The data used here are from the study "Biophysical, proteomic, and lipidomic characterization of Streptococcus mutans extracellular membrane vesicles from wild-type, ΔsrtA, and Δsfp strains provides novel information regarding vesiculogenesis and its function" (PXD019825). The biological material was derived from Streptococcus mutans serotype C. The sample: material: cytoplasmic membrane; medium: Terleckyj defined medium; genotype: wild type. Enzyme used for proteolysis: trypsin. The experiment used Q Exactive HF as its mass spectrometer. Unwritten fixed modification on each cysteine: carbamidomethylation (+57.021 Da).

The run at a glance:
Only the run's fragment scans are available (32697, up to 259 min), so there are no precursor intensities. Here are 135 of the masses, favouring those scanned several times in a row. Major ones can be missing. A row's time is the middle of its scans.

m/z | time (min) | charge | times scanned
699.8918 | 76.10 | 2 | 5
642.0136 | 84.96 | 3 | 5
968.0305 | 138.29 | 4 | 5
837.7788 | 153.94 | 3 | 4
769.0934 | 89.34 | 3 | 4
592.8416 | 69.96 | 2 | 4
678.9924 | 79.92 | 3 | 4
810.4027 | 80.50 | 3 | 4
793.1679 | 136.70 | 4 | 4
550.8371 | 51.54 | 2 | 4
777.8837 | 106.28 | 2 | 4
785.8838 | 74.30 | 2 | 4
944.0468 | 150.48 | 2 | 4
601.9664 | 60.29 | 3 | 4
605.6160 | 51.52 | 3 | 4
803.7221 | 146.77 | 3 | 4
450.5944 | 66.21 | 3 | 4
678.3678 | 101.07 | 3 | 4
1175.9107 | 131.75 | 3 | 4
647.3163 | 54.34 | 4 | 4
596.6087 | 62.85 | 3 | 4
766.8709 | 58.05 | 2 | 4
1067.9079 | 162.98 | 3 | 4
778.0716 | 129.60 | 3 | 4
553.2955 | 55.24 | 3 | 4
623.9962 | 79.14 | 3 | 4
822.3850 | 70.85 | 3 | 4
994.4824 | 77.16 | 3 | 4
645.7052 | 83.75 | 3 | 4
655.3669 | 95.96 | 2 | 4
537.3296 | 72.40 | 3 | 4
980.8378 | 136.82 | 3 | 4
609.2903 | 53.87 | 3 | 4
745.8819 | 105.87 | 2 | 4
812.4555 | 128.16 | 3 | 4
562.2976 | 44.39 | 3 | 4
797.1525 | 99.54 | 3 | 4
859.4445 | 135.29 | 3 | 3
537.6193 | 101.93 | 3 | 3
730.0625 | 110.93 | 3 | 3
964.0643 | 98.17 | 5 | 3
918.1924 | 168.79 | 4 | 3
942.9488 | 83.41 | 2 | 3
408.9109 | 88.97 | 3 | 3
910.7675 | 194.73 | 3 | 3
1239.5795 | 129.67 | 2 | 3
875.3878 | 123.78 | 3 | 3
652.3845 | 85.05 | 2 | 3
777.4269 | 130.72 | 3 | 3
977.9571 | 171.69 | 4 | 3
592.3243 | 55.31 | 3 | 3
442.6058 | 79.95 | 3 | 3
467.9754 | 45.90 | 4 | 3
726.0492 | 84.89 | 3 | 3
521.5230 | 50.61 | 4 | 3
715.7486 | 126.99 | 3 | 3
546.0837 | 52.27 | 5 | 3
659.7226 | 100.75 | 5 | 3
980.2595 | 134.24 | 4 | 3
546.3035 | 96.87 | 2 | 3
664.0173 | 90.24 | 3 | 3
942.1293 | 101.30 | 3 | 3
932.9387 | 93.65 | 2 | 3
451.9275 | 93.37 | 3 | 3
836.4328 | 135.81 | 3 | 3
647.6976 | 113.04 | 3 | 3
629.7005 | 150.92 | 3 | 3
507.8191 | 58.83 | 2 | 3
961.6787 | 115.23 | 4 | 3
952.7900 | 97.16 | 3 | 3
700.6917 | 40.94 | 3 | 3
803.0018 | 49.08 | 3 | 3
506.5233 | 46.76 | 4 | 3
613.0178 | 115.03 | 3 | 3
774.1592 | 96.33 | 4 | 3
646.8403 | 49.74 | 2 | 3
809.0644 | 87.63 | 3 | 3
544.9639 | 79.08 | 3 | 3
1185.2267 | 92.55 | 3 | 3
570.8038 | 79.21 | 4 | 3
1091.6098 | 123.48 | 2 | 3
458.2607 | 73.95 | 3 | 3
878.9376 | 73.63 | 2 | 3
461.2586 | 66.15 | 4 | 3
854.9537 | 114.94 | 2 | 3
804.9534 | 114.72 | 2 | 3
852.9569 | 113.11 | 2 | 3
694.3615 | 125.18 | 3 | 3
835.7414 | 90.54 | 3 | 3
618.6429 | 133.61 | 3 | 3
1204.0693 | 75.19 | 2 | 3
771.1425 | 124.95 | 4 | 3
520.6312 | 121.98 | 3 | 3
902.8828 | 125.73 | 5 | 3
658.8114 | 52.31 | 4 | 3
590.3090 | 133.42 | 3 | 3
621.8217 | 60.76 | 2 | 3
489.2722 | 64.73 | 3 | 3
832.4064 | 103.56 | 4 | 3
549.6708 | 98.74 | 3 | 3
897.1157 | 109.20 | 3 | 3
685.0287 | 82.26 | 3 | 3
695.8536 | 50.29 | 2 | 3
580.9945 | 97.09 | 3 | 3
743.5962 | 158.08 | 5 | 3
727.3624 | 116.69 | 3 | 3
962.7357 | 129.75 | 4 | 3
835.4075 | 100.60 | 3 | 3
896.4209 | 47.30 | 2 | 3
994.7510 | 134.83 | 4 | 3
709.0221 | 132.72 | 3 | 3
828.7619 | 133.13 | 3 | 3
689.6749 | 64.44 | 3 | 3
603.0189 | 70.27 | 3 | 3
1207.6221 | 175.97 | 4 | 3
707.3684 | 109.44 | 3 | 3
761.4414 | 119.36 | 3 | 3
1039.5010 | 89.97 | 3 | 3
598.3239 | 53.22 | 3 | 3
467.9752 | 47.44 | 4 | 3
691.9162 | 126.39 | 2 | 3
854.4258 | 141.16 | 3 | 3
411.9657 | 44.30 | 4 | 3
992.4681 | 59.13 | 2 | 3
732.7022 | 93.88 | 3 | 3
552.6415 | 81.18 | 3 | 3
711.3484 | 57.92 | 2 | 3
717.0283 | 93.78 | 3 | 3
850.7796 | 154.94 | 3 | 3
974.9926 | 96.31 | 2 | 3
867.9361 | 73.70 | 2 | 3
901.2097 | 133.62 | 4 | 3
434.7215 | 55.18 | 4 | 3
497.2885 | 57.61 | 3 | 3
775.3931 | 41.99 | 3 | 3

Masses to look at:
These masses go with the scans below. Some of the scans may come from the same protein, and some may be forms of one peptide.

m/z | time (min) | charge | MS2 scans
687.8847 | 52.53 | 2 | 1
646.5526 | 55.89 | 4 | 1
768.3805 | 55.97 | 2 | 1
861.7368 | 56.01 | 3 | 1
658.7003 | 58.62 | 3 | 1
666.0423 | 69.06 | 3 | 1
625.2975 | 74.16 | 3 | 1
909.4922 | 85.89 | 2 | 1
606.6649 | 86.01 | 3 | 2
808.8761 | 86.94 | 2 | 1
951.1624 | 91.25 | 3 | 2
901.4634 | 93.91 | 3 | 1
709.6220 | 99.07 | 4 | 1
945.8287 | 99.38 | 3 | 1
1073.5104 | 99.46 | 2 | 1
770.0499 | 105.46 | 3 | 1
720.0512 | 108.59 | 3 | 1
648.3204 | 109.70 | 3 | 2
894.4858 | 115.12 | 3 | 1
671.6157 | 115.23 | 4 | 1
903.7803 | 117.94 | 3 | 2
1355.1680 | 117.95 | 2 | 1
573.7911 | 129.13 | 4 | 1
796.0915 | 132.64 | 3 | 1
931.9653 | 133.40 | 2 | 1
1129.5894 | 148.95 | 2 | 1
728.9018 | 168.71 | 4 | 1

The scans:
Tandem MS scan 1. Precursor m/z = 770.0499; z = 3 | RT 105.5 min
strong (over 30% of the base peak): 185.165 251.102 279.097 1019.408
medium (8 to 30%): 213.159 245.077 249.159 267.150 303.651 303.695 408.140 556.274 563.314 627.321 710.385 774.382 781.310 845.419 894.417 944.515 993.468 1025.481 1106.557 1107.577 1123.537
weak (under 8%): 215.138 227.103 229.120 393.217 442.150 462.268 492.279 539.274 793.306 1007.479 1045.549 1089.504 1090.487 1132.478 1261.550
Peak labels: 393.217 [y3 +M[Oxidation]VK] | 556.274 [y4 +Y] | 627.321 [y5 +A] | 774.382 [y6 +F] | 845.419 [y7 +A] | 1089.504 [y9 +DE] | 213.159 [b2 +VI] | 993.468 [b9] | 1106.557 [b10 +L] | 492.279 [y4-CH4SO] | 563.314 [y5-CH4SO] | 710.385 [y6-CH4SO] | 185.165 [a2] | 442.150 [int CGSH]
Plausible peptides:
  VICGSHPLELLDEAFAYM[Oxidation]VK | 0.90

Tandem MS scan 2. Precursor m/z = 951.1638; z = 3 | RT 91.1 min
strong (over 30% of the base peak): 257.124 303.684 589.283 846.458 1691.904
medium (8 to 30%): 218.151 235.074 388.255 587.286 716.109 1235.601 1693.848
Peak labels: 218.151 [y2 +AK] | 388.255 [y4 +AV] | 1691.904 [y17] | 846.458 [y17(2+)] | 257.124 [b3 +GQA] | 235.074 [int M[Oxidation]S]
Plausible peptides:
  GQAIM[Oxidation]SASELGVPGSHNVENALATIAVAK | 0.60

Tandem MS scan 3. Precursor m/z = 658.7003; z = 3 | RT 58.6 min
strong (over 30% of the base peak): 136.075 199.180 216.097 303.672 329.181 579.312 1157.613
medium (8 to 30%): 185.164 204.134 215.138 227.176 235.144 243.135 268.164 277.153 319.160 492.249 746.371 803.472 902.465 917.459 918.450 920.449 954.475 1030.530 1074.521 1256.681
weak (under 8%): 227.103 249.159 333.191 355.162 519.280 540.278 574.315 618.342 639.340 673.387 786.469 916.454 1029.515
Peak labels: 204.134 [y2 +GK] | 319.160 [y3 +D] | 519.280 [y5 +TV] | 618.342 [y6 +V] | 1157.613 [y11] | 579.312 [y11(2+)] | 1256.681 [y12 +V] | 227.176 [b2 +II] | 199.180 [a2] | 216.097 [int SQ] | 227.103 [int PE] | 249.159 [int IY-CO] | 277.153 [int IY] | 329.181 [int ISQ] | 355.162 [int PEQ] | 540.278 [int PEQGK] | 136.075 [immonium Y]
Plausible peptides:
  IISQIYVPEQGKVTVDGK | 0.90

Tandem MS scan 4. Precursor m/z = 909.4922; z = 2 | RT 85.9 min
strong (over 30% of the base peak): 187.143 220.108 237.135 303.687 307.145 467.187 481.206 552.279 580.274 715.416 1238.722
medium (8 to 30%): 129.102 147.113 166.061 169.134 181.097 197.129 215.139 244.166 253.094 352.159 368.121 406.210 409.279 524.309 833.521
Peak labels: 147.113 [y1 +K] | 307.145 [y2 +C] | 406.210 [y3 +V] | 715.416 [y6 +PVL] | 1238.722 [y11] | 237.135 [b2 +VH] | 352.159 [b3 +D] | 467.187 [b4 +D] | 580.274 [b5 +L] | 129.102 [y1-H2O] | 552.279 [a5] | 169.134 [int PV-CO] | 197.129 [int PV] | 253.094 [int HD] | 368.121 [int HDD] | 409.279 [int LPVV] | 481.206 [int HDDL] | 524.309 [int PVVLD]
Plausible peptides:
  VHDDLPVVLDPVLVCK | 0.99

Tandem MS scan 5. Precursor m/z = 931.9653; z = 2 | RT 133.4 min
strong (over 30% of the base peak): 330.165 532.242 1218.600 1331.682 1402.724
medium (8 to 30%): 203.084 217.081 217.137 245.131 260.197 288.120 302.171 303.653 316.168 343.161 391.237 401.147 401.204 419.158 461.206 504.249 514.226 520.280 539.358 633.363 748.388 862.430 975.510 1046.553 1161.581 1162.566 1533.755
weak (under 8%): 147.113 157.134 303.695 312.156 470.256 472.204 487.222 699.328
Peak labels: 147.113 [y1 +K] | 260.197 [y2 +L] | 391.237 [y3 +M] | 520.280 [y4 +E] | 633.363 [y5 +L] | 748.388 [y6 +D] | 862.430 [y7 +N] | 975.510 [y8 +L] | 1046.553 [y9 +A] | 1161.581 [y10 +D] | 1218.600 [y11 +G] | 1331.682 [y12 +I] | 1402.724 [y13 +A] | 1533.755 [y14 +M] | 217.081 [b2 +TD] | 330.165 [b3 +I] | 461.206 [b4 +M] | 532.242 [b5 +A] | 312.156 [b3-H2O] | 514.226 [b5-H2O] | 302.171 [a3] | 504.249 [a5] | 203.084 [int MA] | 217.137 [int IM-CO] | 245.131 [int IM] | 316.168 [int IMA] | 343.161 [int LND] | 472.204 [int NDLE]
Plausible peptides:
  TDIMAIGDALNDLEMLK | 0.99

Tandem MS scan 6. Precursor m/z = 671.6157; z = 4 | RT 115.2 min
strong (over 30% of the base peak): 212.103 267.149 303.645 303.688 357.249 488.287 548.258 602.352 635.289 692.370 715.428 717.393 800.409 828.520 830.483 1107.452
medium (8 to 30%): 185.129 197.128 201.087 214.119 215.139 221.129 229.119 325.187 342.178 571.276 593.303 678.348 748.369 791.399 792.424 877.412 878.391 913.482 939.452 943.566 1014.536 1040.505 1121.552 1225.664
Peak labels: 357.249 [y3 +PIK] | 488.287 [y4 +M] | 717.393 [y6 +TQ] | 830.483 [y7 +L] | 943.566 [y8 +L] | 800.409 [b7] | 913.482 [b8 +I] | 1014.536 [b9 +T] | 267.149 [a2] | 325.187 [int PNL]
Plausible peptides:
  FFPHTAVITPNLAEAELLTQMPIK selected as M+2 | 0.85

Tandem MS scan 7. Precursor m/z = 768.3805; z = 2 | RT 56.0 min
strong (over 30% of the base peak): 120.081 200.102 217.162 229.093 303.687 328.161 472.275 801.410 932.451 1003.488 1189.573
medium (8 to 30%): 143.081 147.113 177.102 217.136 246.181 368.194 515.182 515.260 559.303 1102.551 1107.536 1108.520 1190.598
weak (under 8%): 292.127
Peak labels: 147.113 [y1 +K] | 246.181 [y2 +V] | 472.275 [y4 +PE] | 559.303 [y5 +S] | 801.410 [y8 +GNA] | 932.451 [y9 +M] | 1003.488 [y10 +A] | 1102.551 [y11 +V] | 1189.573 [y12 +S] | 143.081 [b2 +AA] | 200.102 [b3 +G] | 515.260 [b6-H2O] | 292.127 [int GFS] | 120.081 [immonium F]
Plausible peptides:
  AAGFSVAMGNASPEVK | 0.99

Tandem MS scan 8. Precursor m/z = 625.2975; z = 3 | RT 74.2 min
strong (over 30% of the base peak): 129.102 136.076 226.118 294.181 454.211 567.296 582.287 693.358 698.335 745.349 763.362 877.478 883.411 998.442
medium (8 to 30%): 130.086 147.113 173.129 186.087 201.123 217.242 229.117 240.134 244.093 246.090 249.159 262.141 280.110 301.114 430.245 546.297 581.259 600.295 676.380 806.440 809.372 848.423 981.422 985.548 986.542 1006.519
Peak labels: 147.113 [y1 +K] | 294.181 [y2 +F] | 454.211 [y3 +C] | 567.296 [y4 +L] | 698.335 [y5 +M] | 883.411 [y7 +GQ] | 998.442 [y8 +D] | 600.295 [b6] | 763.362 [b7 +Y] | 129.102 [y1-H2O] | 130.086 [y1-NH3] | 809.372 [y6-NH3] | 981.422 [y8-NH3] | 240.134 [b2-H2O] | 582.287 [b6-H2O] | 745.349 [b7-H2O] | 186.087 [int GQ] | 201.123 [int LD-CO] | 229.117 [int LD] | 244.093 [int DGA] | 301.114 [int DGQ] | 136.076 [immonium Y]
Plausible peptides:
  EKVDGAYLDGQMLCFK | 0.99

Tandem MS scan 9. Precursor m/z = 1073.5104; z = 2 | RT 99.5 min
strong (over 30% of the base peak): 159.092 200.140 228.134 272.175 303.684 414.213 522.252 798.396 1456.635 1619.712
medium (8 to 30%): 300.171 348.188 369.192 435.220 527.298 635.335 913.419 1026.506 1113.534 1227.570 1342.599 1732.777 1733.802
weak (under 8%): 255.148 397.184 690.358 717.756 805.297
Peak labels: 348.188 [y4] | 435.220 [y5 +S] | 522.252 [y6 +S] | 635.335 [y7 +L] | 798.396 [y8 +Y] | 913.419 [y9 +D] | 1026.506 [y10 +L] | 1113.534 [y11 +S] | 1227.570 [y12 +N] | 1342.599 [y13 +D] | 1456.635 [y14 +N] | 1619.712 [y15 +Y] | 1732.777 [y16 +I] | 228.134 [b2 +NI] | 414.213 [b3 +W] | 527.298 [b4 +I] | 690.358 [b5 +Y] | 397.184 [b3-NH3] | 200.140 [a2] | 272.175 [int IW-CO] | 300.171 [int IW] | 159.092 [immonium W]
Plausible peptides:
  NIWIYNDNSLDYLSSGSGK | 0.99

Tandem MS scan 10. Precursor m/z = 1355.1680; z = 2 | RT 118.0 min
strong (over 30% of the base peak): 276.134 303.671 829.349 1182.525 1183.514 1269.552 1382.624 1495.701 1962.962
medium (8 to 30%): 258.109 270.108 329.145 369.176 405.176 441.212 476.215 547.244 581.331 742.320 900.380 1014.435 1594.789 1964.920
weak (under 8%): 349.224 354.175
Peak labels: 441.212 [y3 +MYK] | 742.320 [y5 +WD] | 829.349 [y6 +S] | 900.380 [y7 +A] | 1014.435 [y8 +N] | 1182.525 [y10 +PA] | 1269.552 [y11 +S] | 1382.624 [y12 +L] | 1495.701 [y13 +L] | 1594.789 [y14 +V] | 1962.962 [y18] | 258.109 [int QE] | 270.108 [int PGD] | 276.134 [int FQ] | 329.145 [int QEA] | 354.175 [int PANA] | 369.176 [int PGDV] | 405.176 [int FQE] | 476.215 [int AFQE] | 581.331 [int PGDVVL]
Plausible peptides:
  IAFQEASPGDVVLLSPANASWDMYK | 0.90

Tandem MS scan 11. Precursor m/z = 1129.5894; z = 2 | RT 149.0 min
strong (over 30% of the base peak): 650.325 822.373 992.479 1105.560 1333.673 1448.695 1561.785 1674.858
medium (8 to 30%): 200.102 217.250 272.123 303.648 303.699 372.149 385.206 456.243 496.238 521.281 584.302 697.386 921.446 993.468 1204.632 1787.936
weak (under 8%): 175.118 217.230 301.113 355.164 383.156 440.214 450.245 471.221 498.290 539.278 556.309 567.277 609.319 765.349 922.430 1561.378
Peak labels: 175.118 [y1 +R] | 450.245 [y3 +FQ] | 521.281 [y4 +A] | 650.325 [y5 +E] | 765.349 [y6 +D] | 822.373 [y7 +G] | 921.446 [y8 +V] | 992.479 [y9 +A] | 1105.560 [y10 +L] | 1204.632 [y11 +V] | 1333.673 [y12 +E] | 1448.695 [y13 +D] | 1561.785 [y14 +L] | 1674.858 [y15 +I] | 1787.936 [y16 +L] | 200.102 [b2 +AQ] | 372.149 [b4 +GD] | 471.221 [b5 +V] | 584.302 [b6 +L] | 697.386 [b7 +I] | 567.277 [b6-NH3] | 556.309 [a6] | 272.123 [int GDV] | 301.113 [int QGD] | 385.206 [int GDVL]
Plausible peptides:
  AQGDVLILDEVLAVGDEAFQR | 0.99

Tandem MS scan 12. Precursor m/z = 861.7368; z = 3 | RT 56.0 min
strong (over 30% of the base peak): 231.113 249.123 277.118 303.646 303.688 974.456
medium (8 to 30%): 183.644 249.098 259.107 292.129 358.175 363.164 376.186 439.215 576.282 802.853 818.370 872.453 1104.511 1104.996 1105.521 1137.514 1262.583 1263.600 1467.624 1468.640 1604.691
Peak labels: 439.215 [y3 +YEK] | 576.282 [y4 +H] | 818.370 [y6 +NQ] | 974.456 [y8 +GV] | 1137.514 [y9 +Y] | 1467.624 [y12 +SDQ] | 1604.691 [y13 +H] | 802.853 [y13(2+)] | 1104.511 [y18(2+)] | 277.118 [b2 +EF] | 376.186 [b3 +V] | 259.107 [b2-H2O] | 358.175 [b3-H2O] | 249.123 [a2] | 292.129 [int YQ] | 363.164 [int YQA]
Plausible peptides:
  EFVYQAIQHSDQYGVNQHYEK | 0.90

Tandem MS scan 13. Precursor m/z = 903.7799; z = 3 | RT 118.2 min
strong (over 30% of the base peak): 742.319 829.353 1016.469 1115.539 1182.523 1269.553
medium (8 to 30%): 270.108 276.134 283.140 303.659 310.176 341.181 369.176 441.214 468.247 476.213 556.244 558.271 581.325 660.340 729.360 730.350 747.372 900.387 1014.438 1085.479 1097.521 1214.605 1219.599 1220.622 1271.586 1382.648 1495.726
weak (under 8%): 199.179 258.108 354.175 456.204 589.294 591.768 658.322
The same neutral mass as scan 10, in a different charge state and at about the same time. The peaks in common include scan 10's y5, y6, y7, y8, y10, y11, y12 and y13.
Peak labels: 310.176 [y2 +YK] | 441.214 [y3 +M] | 556.244 [y4 +D] | 742.319 [y5 +W] | 829.353 [y6 +S] | 900.387 [y7 +A] | 1014.438 [y8 +N] | 1085.479 [y9 +A] | 1182.523 [y10 +P] | 591.768 [y10(2+)] | 1269.553 [y11 +S] | 1382.648 [y12 +L] | 1495.726 [y13 +L] | 589.294 [b5] | 660.340 [b6 +A] | 747.372 [b7 +S] | 1016.469 [b10 +PGD] | 1115.539 [b11 +V] | 1214.605 [b12 +V] | 270.108 [y4-NH3(2+)] | 729.360 [b7-H2O] | 730.350 [b7-NH3] | 1097.521 [b11-H2O] | 258.108 [int QE] | 276.134 [int FQ] | 283.140 [int PAN] | 354.175 [int PANA] | 369.176 [int PGDV] | 468.247 [int PGDVV] | 476.213 [int AFQE]
Plausible peptides:
  IAFQEASPGDVVLLSPANASWDMYK | 0.99

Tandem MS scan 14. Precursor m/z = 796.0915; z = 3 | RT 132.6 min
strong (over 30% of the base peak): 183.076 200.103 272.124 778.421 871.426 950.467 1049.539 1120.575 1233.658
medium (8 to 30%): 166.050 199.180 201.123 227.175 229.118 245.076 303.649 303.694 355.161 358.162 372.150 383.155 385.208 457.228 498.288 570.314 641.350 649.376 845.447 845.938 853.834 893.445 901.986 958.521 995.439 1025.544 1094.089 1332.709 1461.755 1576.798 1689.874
Relative to scan 11, the neutral mass is about 128.09 Da heavier. Recurring here: that scan's b2 and b4. Shifted by that mass: that scan's y4 to 649.376 (y5 here), y5 to 778.421 (y6 here), y6 to 893.445 (y7 here), y7 to 950.467 (y8 here), y8 to 1049.539 (y9 here).
Peak labels: 649.376 [y5] | 778.421 [y6 +E] | 893.445 [y7 +D] | 950.467 [y8 +G] | 1049.539 [y9 +V] | 1120.575 [y10 +A] | 1233.658 [y11 +L] | 1332.709 [y12 +V] | 1461.755 [y13 +E] | 1576.798 [y14 +D] | 1689.874 [y15 +L] | 845.447 [y15(2+)] | 901.986 [y16(2+) +I] | 958.521 [y17(2+) +L] | 1094.089 [y20(2+) +GDV] | 200.103 [b2 +AQ] | 372.150 [b4 +GD] | 183.076 [b2-NH3] | 199.180 [int LI-CO] | 201.123 [int LD-CO] | 227.175 [int LI] | 229.118 [int LD] | 245.076 [int DE] | 272.124 [int GDV] | 358.162 [int LDE] | 385.208 [int GDVL] | 457.228 [int LDEV]
Plausible peptides:
  AQGDVLILDEVLAVGDEAFQRK | 0.99

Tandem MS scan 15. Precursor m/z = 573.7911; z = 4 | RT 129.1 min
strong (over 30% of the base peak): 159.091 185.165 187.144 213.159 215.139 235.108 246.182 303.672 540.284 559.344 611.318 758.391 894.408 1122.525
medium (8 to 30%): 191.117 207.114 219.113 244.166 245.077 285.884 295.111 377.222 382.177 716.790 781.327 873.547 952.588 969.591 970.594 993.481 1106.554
Against scan 1, this peptide measures about 15.99 Da lighter. Recurring here: scan 1's b2, b9 and b10. Moved by the same mass: scan 1's y3 to 377.222, y4 to 540.284, y5 to 611.318, y6 to 758.391.
Peak labels: 246.182 [y2 +VK] | 377.222 [y3 +M] | 540.284 [y4 +Y] | 611.318 [y5 +A] | 758.391 [y6 +F] | 213.159 [b2 +VI] | 993.481 [b9] | 1106.554 [b10 +L] | 185.165 [a2] | 382.177 [int FAY]
Plausible peptides:
  VICGSHPLELLDEAFAYMVK | 0.90

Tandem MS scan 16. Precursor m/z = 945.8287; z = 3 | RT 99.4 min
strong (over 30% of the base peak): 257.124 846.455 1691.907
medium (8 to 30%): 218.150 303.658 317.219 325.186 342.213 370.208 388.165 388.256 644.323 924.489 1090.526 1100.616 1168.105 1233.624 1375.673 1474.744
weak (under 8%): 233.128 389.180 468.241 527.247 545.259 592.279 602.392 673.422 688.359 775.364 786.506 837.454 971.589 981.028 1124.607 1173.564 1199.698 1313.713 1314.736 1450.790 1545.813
Peak labels: 218.150 [y2 +AK] | 317.219 [y3 +V] | 388.256 [y4 +A] | 602.392 [y6 +TI] | 673.422 [y7 +A] | 786.506 [y8 +L] | 971.589 [y10 +NA] | 1100.616 [y11 +E] | 1199.698 [y12 +V] | 1450.790 [y14 +HN] | 1691.907 [y17 +PGS] | 846.455 [y17(2+)] | 924.489 [y19(2+) +GV] | 981.028 [y20(2+) +L] | 1124.607 [y23(2+) +ASE] | 1168.105 [y24(2+) +S] | 1233.624 [y25(2+) +M] | 257.124 [b3 +GQA] | 370.208 [b4 +I] | 837.454 [y17-H2O(2+)] | 342.213 [a4] | 592.279 [int PGSHNV]
Plausible peptides:
  GQAIMSASELGVPGSHNVENALATIAVAK | 0.99

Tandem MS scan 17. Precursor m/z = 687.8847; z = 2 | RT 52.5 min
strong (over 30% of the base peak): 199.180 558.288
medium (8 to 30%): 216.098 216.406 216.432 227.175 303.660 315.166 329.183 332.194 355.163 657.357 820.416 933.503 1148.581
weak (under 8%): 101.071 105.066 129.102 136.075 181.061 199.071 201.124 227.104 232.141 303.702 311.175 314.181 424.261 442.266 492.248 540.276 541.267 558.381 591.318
Relative to scan 3, this peptide measures about 599.32 Da lighter. Recurring here: scan 3's b2. Moved by the same mass: scan 3's y11 to 558.288 (y5 here), y12 to 657.357 (y6 here).
Peak labels: 332.194 [y3 +QGK] | 558.288 [y5 +PE] | 657.357 [y6 +V] | 329.183 [y6(2+)] | 820.416 [y7 +Y] | 933.503 [y8 +I] | 227.175 [b2 +II] | 442.266 [b4 +SQ] | 129.102 [y1-H2O] | 314.181 [y3-H2O] | 315.166 [y3-NH3] | 540.276 [y5-H2O] | 541.267 [y5-NH3] | 199.180 [a2] | 201.124 [int IS] | 216.098 [int SQ] | 227.104 [int PE] | 355.163 [int PEQ] | 492.248 [int SQIY] | 101.071 [immonium Q] | 136.075 [immonium Y]
Plausible peptides:
  IISQIYVPEQGK | 0.99

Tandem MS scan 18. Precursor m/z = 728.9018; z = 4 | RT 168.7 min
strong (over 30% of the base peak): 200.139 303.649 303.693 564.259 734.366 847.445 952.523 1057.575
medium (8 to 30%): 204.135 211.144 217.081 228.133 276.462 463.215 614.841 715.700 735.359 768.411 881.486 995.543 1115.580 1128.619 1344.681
Peak labels: 204.135 [y2 +GK] | 463.215 [y5 +GSN[Deamidated]] | 564.259 [y6 +T] | 734.366 [y8 +GI] | 847.445 [y9 +I] | 1057.575 [y11 +PI] | 1128.619 [y12 +A] | 1344.681 [y14 +SE] | 228.133 [b2 +NI] | 995.543 [b9] | 200.139 [a2] | 211.144 [int IP] | 217.081 [int SE]
Plausible peptides:
  NIPVITEVELAYLISEAPIIGITGSN[Deamidated]GK | 0.85

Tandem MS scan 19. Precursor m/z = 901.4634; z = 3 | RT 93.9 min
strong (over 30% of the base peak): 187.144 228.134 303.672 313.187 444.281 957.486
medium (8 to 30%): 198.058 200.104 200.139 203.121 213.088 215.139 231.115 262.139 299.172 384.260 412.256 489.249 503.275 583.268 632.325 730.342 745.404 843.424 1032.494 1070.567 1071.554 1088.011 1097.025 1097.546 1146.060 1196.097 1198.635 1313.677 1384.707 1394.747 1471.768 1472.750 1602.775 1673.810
Peak labels: 262.139 [y2 +DK] | 503.275 [y4 +QI] | 632.325 [y5 +E] | 745.404 [y6 +I] | 957.486 [y8 +PD] | 1070.567 [y9 +L] | 1313.677 [y11 +DK] | 1384.707 [y12 +A] | 1471.768 [y13 +S] | 1602.775 [y14 +M] | 1673.810 [y15 +A] | 1032.494 [y18(2+) +ENF] | 1146.060 [y20(2+) +VQ] | 313.187 [b3 +LAQ] | 412.256 [b4 +V] | 843.424 [y7-NH3] | 1088.011 [y19-NH3(2+)] | 384.260 [a4] | 200.104 [int AQ] | 200.139 [int QV-CO] | 213.088 [int PD] | 228.134 [int QV] | 299.172 [int AQV] | 583.268 [int PDIEQ]
Plausible peptides:
  LAQVVQENFAMSADKLPDIEQIDK | 0.99

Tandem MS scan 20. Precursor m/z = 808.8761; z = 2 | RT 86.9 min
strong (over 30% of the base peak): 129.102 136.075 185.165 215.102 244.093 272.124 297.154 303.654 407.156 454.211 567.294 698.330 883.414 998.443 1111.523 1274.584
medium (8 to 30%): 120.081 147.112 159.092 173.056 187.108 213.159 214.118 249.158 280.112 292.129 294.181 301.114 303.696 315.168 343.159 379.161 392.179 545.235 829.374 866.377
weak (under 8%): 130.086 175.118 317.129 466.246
Relative to scan 8, the neutral mass is about 257.13 Da lighter. Recurring here: scan 8's y1, y2, y3, y4, y5, y7 and y8. Moved by the same mass: that scan's b6 to 343.159 (b4 here).
Peak labels: 147.112 [y1 +K] | 294.181 [y2 +F] | 454.211 [y3 +C] | 567.294 [y4 +L] | 698.330 [y5 +M] | 883.414 [y7 +GQ] | 998.443 [y8 +D] | 1111.523 [y9 +L] | 1274.584 [y10 +Y] | 215.102 [b2 +VD] | 272.124 [b3 +G] | 343.159 [b4 +A] | 129.102 [y1-H2O] | 130.086 [y1-NH3] | 187.108 [a2] | 315.168 [a4] | 173.056 [int DG] | 244.093 [int DGA] | 292.129 [int GAY] | 301.114 [int DGQ] | 317.129 [int GQM] | 392.179 [int YLD] | 407.156 [int DGAY] | 120.081 [immonium F] | 136.075 [immonium Y]
Plausible peptides:
  VDGAYLDGQMLCFK | 0.99

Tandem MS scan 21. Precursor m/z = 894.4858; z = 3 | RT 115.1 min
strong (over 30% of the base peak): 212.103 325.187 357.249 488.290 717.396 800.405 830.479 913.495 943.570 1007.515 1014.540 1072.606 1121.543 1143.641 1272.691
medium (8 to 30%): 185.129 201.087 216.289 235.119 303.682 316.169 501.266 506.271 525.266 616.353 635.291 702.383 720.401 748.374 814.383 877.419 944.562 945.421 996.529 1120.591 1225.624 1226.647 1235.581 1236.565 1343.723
Peak labels: 357.249 [y3 +PIK] | 488.290 [y4 +M] | 616.353 [y5 +Q] | 717.396 [y6 +T] | 830.479 [y7 +L] | 943.570 [y8 +L] | 1072.606 [y9 +E] | 1143.641 [y10 +A] | 1272.691 [y11 +E] | 1343.723 [y12 +A] | 800.405 [b7] | 913.495 [b8 +I] | 1014.540 [b9 +T] | 1225.624 [b11 +PN] | 720.401 [y13-NH3(2+)] | 996.529 [b9-H2O] | 185.129 [int LA] | 201.087 [int AE] | 212.103 [int PN] | 235.119 [int PH] | 325.187 [int PNL] | 506.271 [int PHTAV] | 525.266 [int PNLAE]
Plausible peptides:
  FFPHTAVITPNLAEAELLTQMPIK | 0.99

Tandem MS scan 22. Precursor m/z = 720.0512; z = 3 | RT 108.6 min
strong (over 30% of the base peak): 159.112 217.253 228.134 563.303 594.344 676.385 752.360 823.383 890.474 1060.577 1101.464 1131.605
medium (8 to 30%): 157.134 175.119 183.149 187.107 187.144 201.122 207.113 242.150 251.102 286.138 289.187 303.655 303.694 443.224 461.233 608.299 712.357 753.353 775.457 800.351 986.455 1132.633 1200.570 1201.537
Peak labels: 563.303 [y5] | 676.385 [y6 +I] | 775.457 [y7 +V] | 890.474 [y8 +D] | 1060.577 [y10 +GI] | 1131.605 [y11 +A] | 443.224 [b4] | 800.351 [b8] | 242.150 [int IAG] | 286.138 [int GID]
Plausible peptides:
  VNTQN[Deamidated]GQGIIAGIDVISETVK selected as M+1 | 0.75
  VN[Deamidated]TQNGQGIIAGIDVISETVK selected as M+1 | 0.10

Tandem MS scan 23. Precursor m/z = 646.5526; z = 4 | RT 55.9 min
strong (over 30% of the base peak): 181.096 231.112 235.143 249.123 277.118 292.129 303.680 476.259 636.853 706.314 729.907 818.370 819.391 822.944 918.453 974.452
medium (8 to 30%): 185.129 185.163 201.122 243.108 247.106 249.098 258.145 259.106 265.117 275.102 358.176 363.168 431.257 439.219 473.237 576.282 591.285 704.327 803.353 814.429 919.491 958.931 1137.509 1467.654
The same neutral mass as scan 12, in a different charge state and at about the same time. Recurring here: that scan's b2, y3, y4, y6, y8, y9 and y12.
Peak labels: 439.219 [y3 +YEK] | 576.282 [y4 +H] | 704.327 [y5 +Q] | 818.370 [y6 +N] | 974.452 [y8 +GV] | 1137.509 [y9 +Y] | 1467.654 [y12 +SDQ] | 958.931 [y16(2+)] | 277.118 [b2 +EF] | 258.145 [y2-H2O] | 259.106 [b2-H2O] | 358.176 [b3-H2O] | 249.123 [a2]
Plausible peptides:
  EFVYQAIQHSDQYGVNQHYEK | 0.90

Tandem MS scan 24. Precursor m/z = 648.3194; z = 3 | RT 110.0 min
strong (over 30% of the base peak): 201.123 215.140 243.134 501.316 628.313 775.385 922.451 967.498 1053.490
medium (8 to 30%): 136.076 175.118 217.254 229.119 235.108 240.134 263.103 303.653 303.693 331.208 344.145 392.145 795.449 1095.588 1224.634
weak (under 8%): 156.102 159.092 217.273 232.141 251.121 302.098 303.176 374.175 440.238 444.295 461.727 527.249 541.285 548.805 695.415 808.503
Peak labels: 175.118 [y1 +R] | 232.141 [y2 +G] | 331.208 [y3 +V] | 444.295 [y4 +I] | 501.316 [y5 +G] | 795.449 [y7 +FF] | 967.498 [y9 +GD] | 1095.588 [y10 +K] | 1224.634 [y11 +E] | 229.119 [b2 +DI] | 344.145 [b3 +D] | 201.123 [a2] | 392.145 [int DFE]
Plausible peptides:
  DIDFEVEKGDFFGIVGR | 0.90

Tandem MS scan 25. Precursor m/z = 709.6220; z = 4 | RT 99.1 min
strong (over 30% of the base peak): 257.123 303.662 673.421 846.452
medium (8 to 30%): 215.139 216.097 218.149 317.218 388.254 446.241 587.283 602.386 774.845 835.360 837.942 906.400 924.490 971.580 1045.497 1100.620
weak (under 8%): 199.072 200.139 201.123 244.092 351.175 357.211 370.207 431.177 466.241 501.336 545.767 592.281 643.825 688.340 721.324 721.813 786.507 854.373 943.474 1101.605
The same neutral mass as scan 16, at another charge and at about the same time. The peaks in common include that scan's y4, y6, y7, y8, y10, y11, y17(2+) and y19(2+).
Peak labels: 218.149 [y2 +AK] | 317.218 [y3 +V] | 388.254 [y4 +A] | 501.336 [y5 +I] | 602.386 [y6 +T] | 673.421 [y7 +A] | 786.507 [y8 +L] | 971.580 [y10 +NA] | 1100.620 [y11 +E] | 846.452 [y17(2+)] | 924.490 [y19(2+) +GV] | 257.123 [b3 +GQA] | 370.207 [b4 +I] | 1045.497 [b11] | 200.139 [y2-H2O] | 201.123 [y2-NH3] | 837.942 [y17-NH3(2+)] | 215.139 [int TI] | 216.097 [int EN-CO] | 244.092 [int EN] | 351.175 [int HNV] | 357.211 [int ALAT] | 592.281 [int PGSHNV]
Plausible peptides:
  GQAIMSASELGVPGSHNVENALATIAVAK | 0.99

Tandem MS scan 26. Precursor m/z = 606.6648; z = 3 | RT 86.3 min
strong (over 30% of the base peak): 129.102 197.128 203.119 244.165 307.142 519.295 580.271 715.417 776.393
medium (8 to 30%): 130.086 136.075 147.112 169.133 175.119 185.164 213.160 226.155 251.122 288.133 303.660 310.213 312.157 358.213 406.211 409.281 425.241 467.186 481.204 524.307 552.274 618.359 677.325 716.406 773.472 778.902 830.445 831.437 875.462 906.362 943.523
The same neutral mass as scan 4, at another charge and at about the same time. The peaks in common include scan 4's b4, b5, y1, y2, y3 and y6.
Peak labels: 147.112 [y1 +K] | 307.142 [y2 +C] | 406.211 [y3 +V] | 519.295 [y4 +L] | 618.359 [y5 +V] | 715.417 [y6 +P] | 358.213 [y6(2+)] | 830.445 [y7 +D] | 943.523 [y8 +L] | 467.186 [b4] | 580.271 [b5 +L] | 677.325 [b6 +P] | 776.393 [b7 +V] | 875.462 [b8 +V] | 129.102 [y1-H2O] | 130.086 [y1-NH3] | 552.274 [a5] | 169.133 [int PV-CO] | 185.164 [int VL-CO] | 197.128 [int PV] | 213.160 [int VL] | 310.213 [int LPV] | 312.157 [int DPV] | 409.281 [int LPVV] | 425.241 [int DLPV] | 481.204 [int HDDL] | 524.307 [int PVVLD]
Plausible peptides:
  VHDDLPVVLDPVLVCK | 0.99

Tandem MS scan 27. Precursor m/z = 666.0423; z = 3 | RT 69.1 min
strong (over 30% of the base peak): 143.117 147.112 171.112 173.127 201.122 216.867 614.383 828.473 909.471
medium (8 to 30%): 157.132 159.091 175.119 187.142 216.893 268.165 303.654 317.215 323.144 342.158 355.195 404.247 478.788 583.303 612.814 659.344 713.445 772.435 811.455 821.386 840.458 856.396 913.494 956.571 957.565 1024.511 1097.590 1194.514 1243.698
Peak labels: 147.112 [y1 +K] | 317.215 [y3 +GI] | 404.247 [y4 +S] | 614.383 [y6 +PL] | 713.445 [y7 +V] | 828.473 [y8 +D] | 956.571 [y9 +K] | 478.788 [y9(2+)] | 1243.698 [y12 +SSL] | 811.455 [y15(2+) +HQL] | 913.494 [y17(2+) +FG] | 171.112 [b2 +AV] | 840.458 [b16(2+)] | 143.117 [a2] | 173.127 [int LS-CO] | 201.122 [int LS] | 323.144 [int GHQ] | 355.195 [int PLSG]
Plausible peptides:
  AVFGHQLSSLKDVPLSGIK | 0.90

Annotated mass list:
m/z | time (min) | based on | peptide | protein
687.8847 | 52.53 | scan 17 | IISQIYVPEQGK | rgpDc
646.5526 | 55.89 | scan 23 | EFVYQAIQHSDQYGVNQHYEK | thiD
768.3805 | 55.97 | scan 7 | AAGFSVAMGNASPEVK | Cof-type HAD-IIB family hydrolase (A0AAX1K0Z1)
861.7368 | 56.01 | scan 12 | EFVYQAIQHSDQYGVNQHYEK | thiD
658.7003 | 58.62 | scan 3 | IISQIYVPEQGKVTVDGK | rgpDc
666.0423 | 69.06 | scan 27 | AVFGHQLSSLKDVPLSGIK | thiD
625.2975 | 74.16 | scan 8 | EKVDGAYLDGQMLCFK | murD
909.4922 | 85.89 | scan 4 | VHDDLPVVLDPVLVCK | thiD
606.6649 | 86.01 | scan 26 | VHDDLPVVLDPVLVCK | thiD
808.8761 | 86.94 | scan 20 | VDGAYLDGQMLCFK | murD
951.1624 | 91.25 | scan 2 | GQAIM[Oxidation]SASELGVPGSHNVENALATIAVAK (uncertain) | murD, if the peptide is right
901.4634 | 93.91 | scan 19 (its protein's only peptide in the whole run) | LAQVVQENFAMSADKLPDIEQIDK | Signal peptidase II (A0AAX1K2R2) (rests on one peptide)
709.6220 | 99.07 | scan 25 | GQAIMSASELGVPGSHNVENALATIAVAK | murD
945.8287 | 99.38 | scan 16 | GQAIMSASELGVPGSHNVENALATIAVAK | murD
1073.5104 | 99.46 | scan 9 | NIWIYNDNSLDYLSSGSGK | rgpDc
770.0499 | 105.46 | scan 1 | VICGSHPLELLDEAFAYM[Oxidation]VK | murD
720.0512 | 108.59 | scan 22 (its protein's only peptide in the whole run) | VNTQN[Deamidated]GQGIIAGIDVISETVK selected as M+1 (uncertain) | Signal peptidase II (A0AAX1K2R2) (rests on one peptide)
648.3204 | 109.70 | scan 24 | DIDFEVEKGDFFGIVGR | rgpDc
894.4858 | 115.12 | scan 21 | FFPHTAVITPNLAEAELLTQMPIK | thiD
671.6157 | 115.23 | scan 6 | FFPHTAVITPNLAEAELLTQMPIK selected as M+2 | thiD
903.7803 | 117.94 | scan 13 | IAFQEASPGDVVLLSPANASWDMYK | murD
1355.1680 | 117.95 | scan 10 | IAFQEASPGDVVLLSPANASWDMYK | murD
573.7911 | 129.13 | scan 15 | VICGSHPLELLDEAFAYMVK | murD
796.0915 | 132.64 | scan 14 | AQGDVLILDEVLAVGDEAFQRK | rgpDc
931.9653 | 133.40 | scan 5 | TDIMAIGDALNDLEMLK | Cof-type HAD-IIB family hydrolase (A0AAX1K0Z1)
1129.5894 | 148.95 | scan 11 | AQGDVLILDEVLAVGDEAFQR | rgpDc
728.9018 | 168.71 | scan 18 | NIPVITEVELAYLISEAPIIGITGSN[Deamidated]GK | murD

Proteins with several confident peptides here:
- Scans 1, 8, 10, 13, 15, 16, 18, 20 and 25: 6 peptides of UDP-N-acetylmuramoylalanine--D-glutamate ligase (murD, Q8DVE3). These scans cover residues 59-78, 96-123, 247-291 and 408-432 of its 451 residues. Scan 2 may belong here too.
- Scans 3, 9, 11, 14, 17 and 24: 6 peptides of ABC transporter ATP-binding protein (rgpDc, O82876). These scans cover residues 49-65, 76-93, 168-189 and 314-332 of its 405 residues.
- Scans 4, 6, 12, 21, 23, 26 and 27: 4 peptides of pyridoxal kinase (thiD, Q8DWH0). These scans cover residues 57-75, 94-109, 126-149 and 234-254 of its 255 residues.
- Scans 5 and 7: 2 peptides of Cof-type HAD-IIB family hydrolase (IGS65_005730, A0AAX1K0Z1). These scans cover residues 217-249 of its 275 residues.
- Scans 19 and 22: 2 peptides of Signal peptidase II (IGS65_000460, A0AAX1K2R2). These scans cover residues 40-63 and 227-247 of its 268 residues.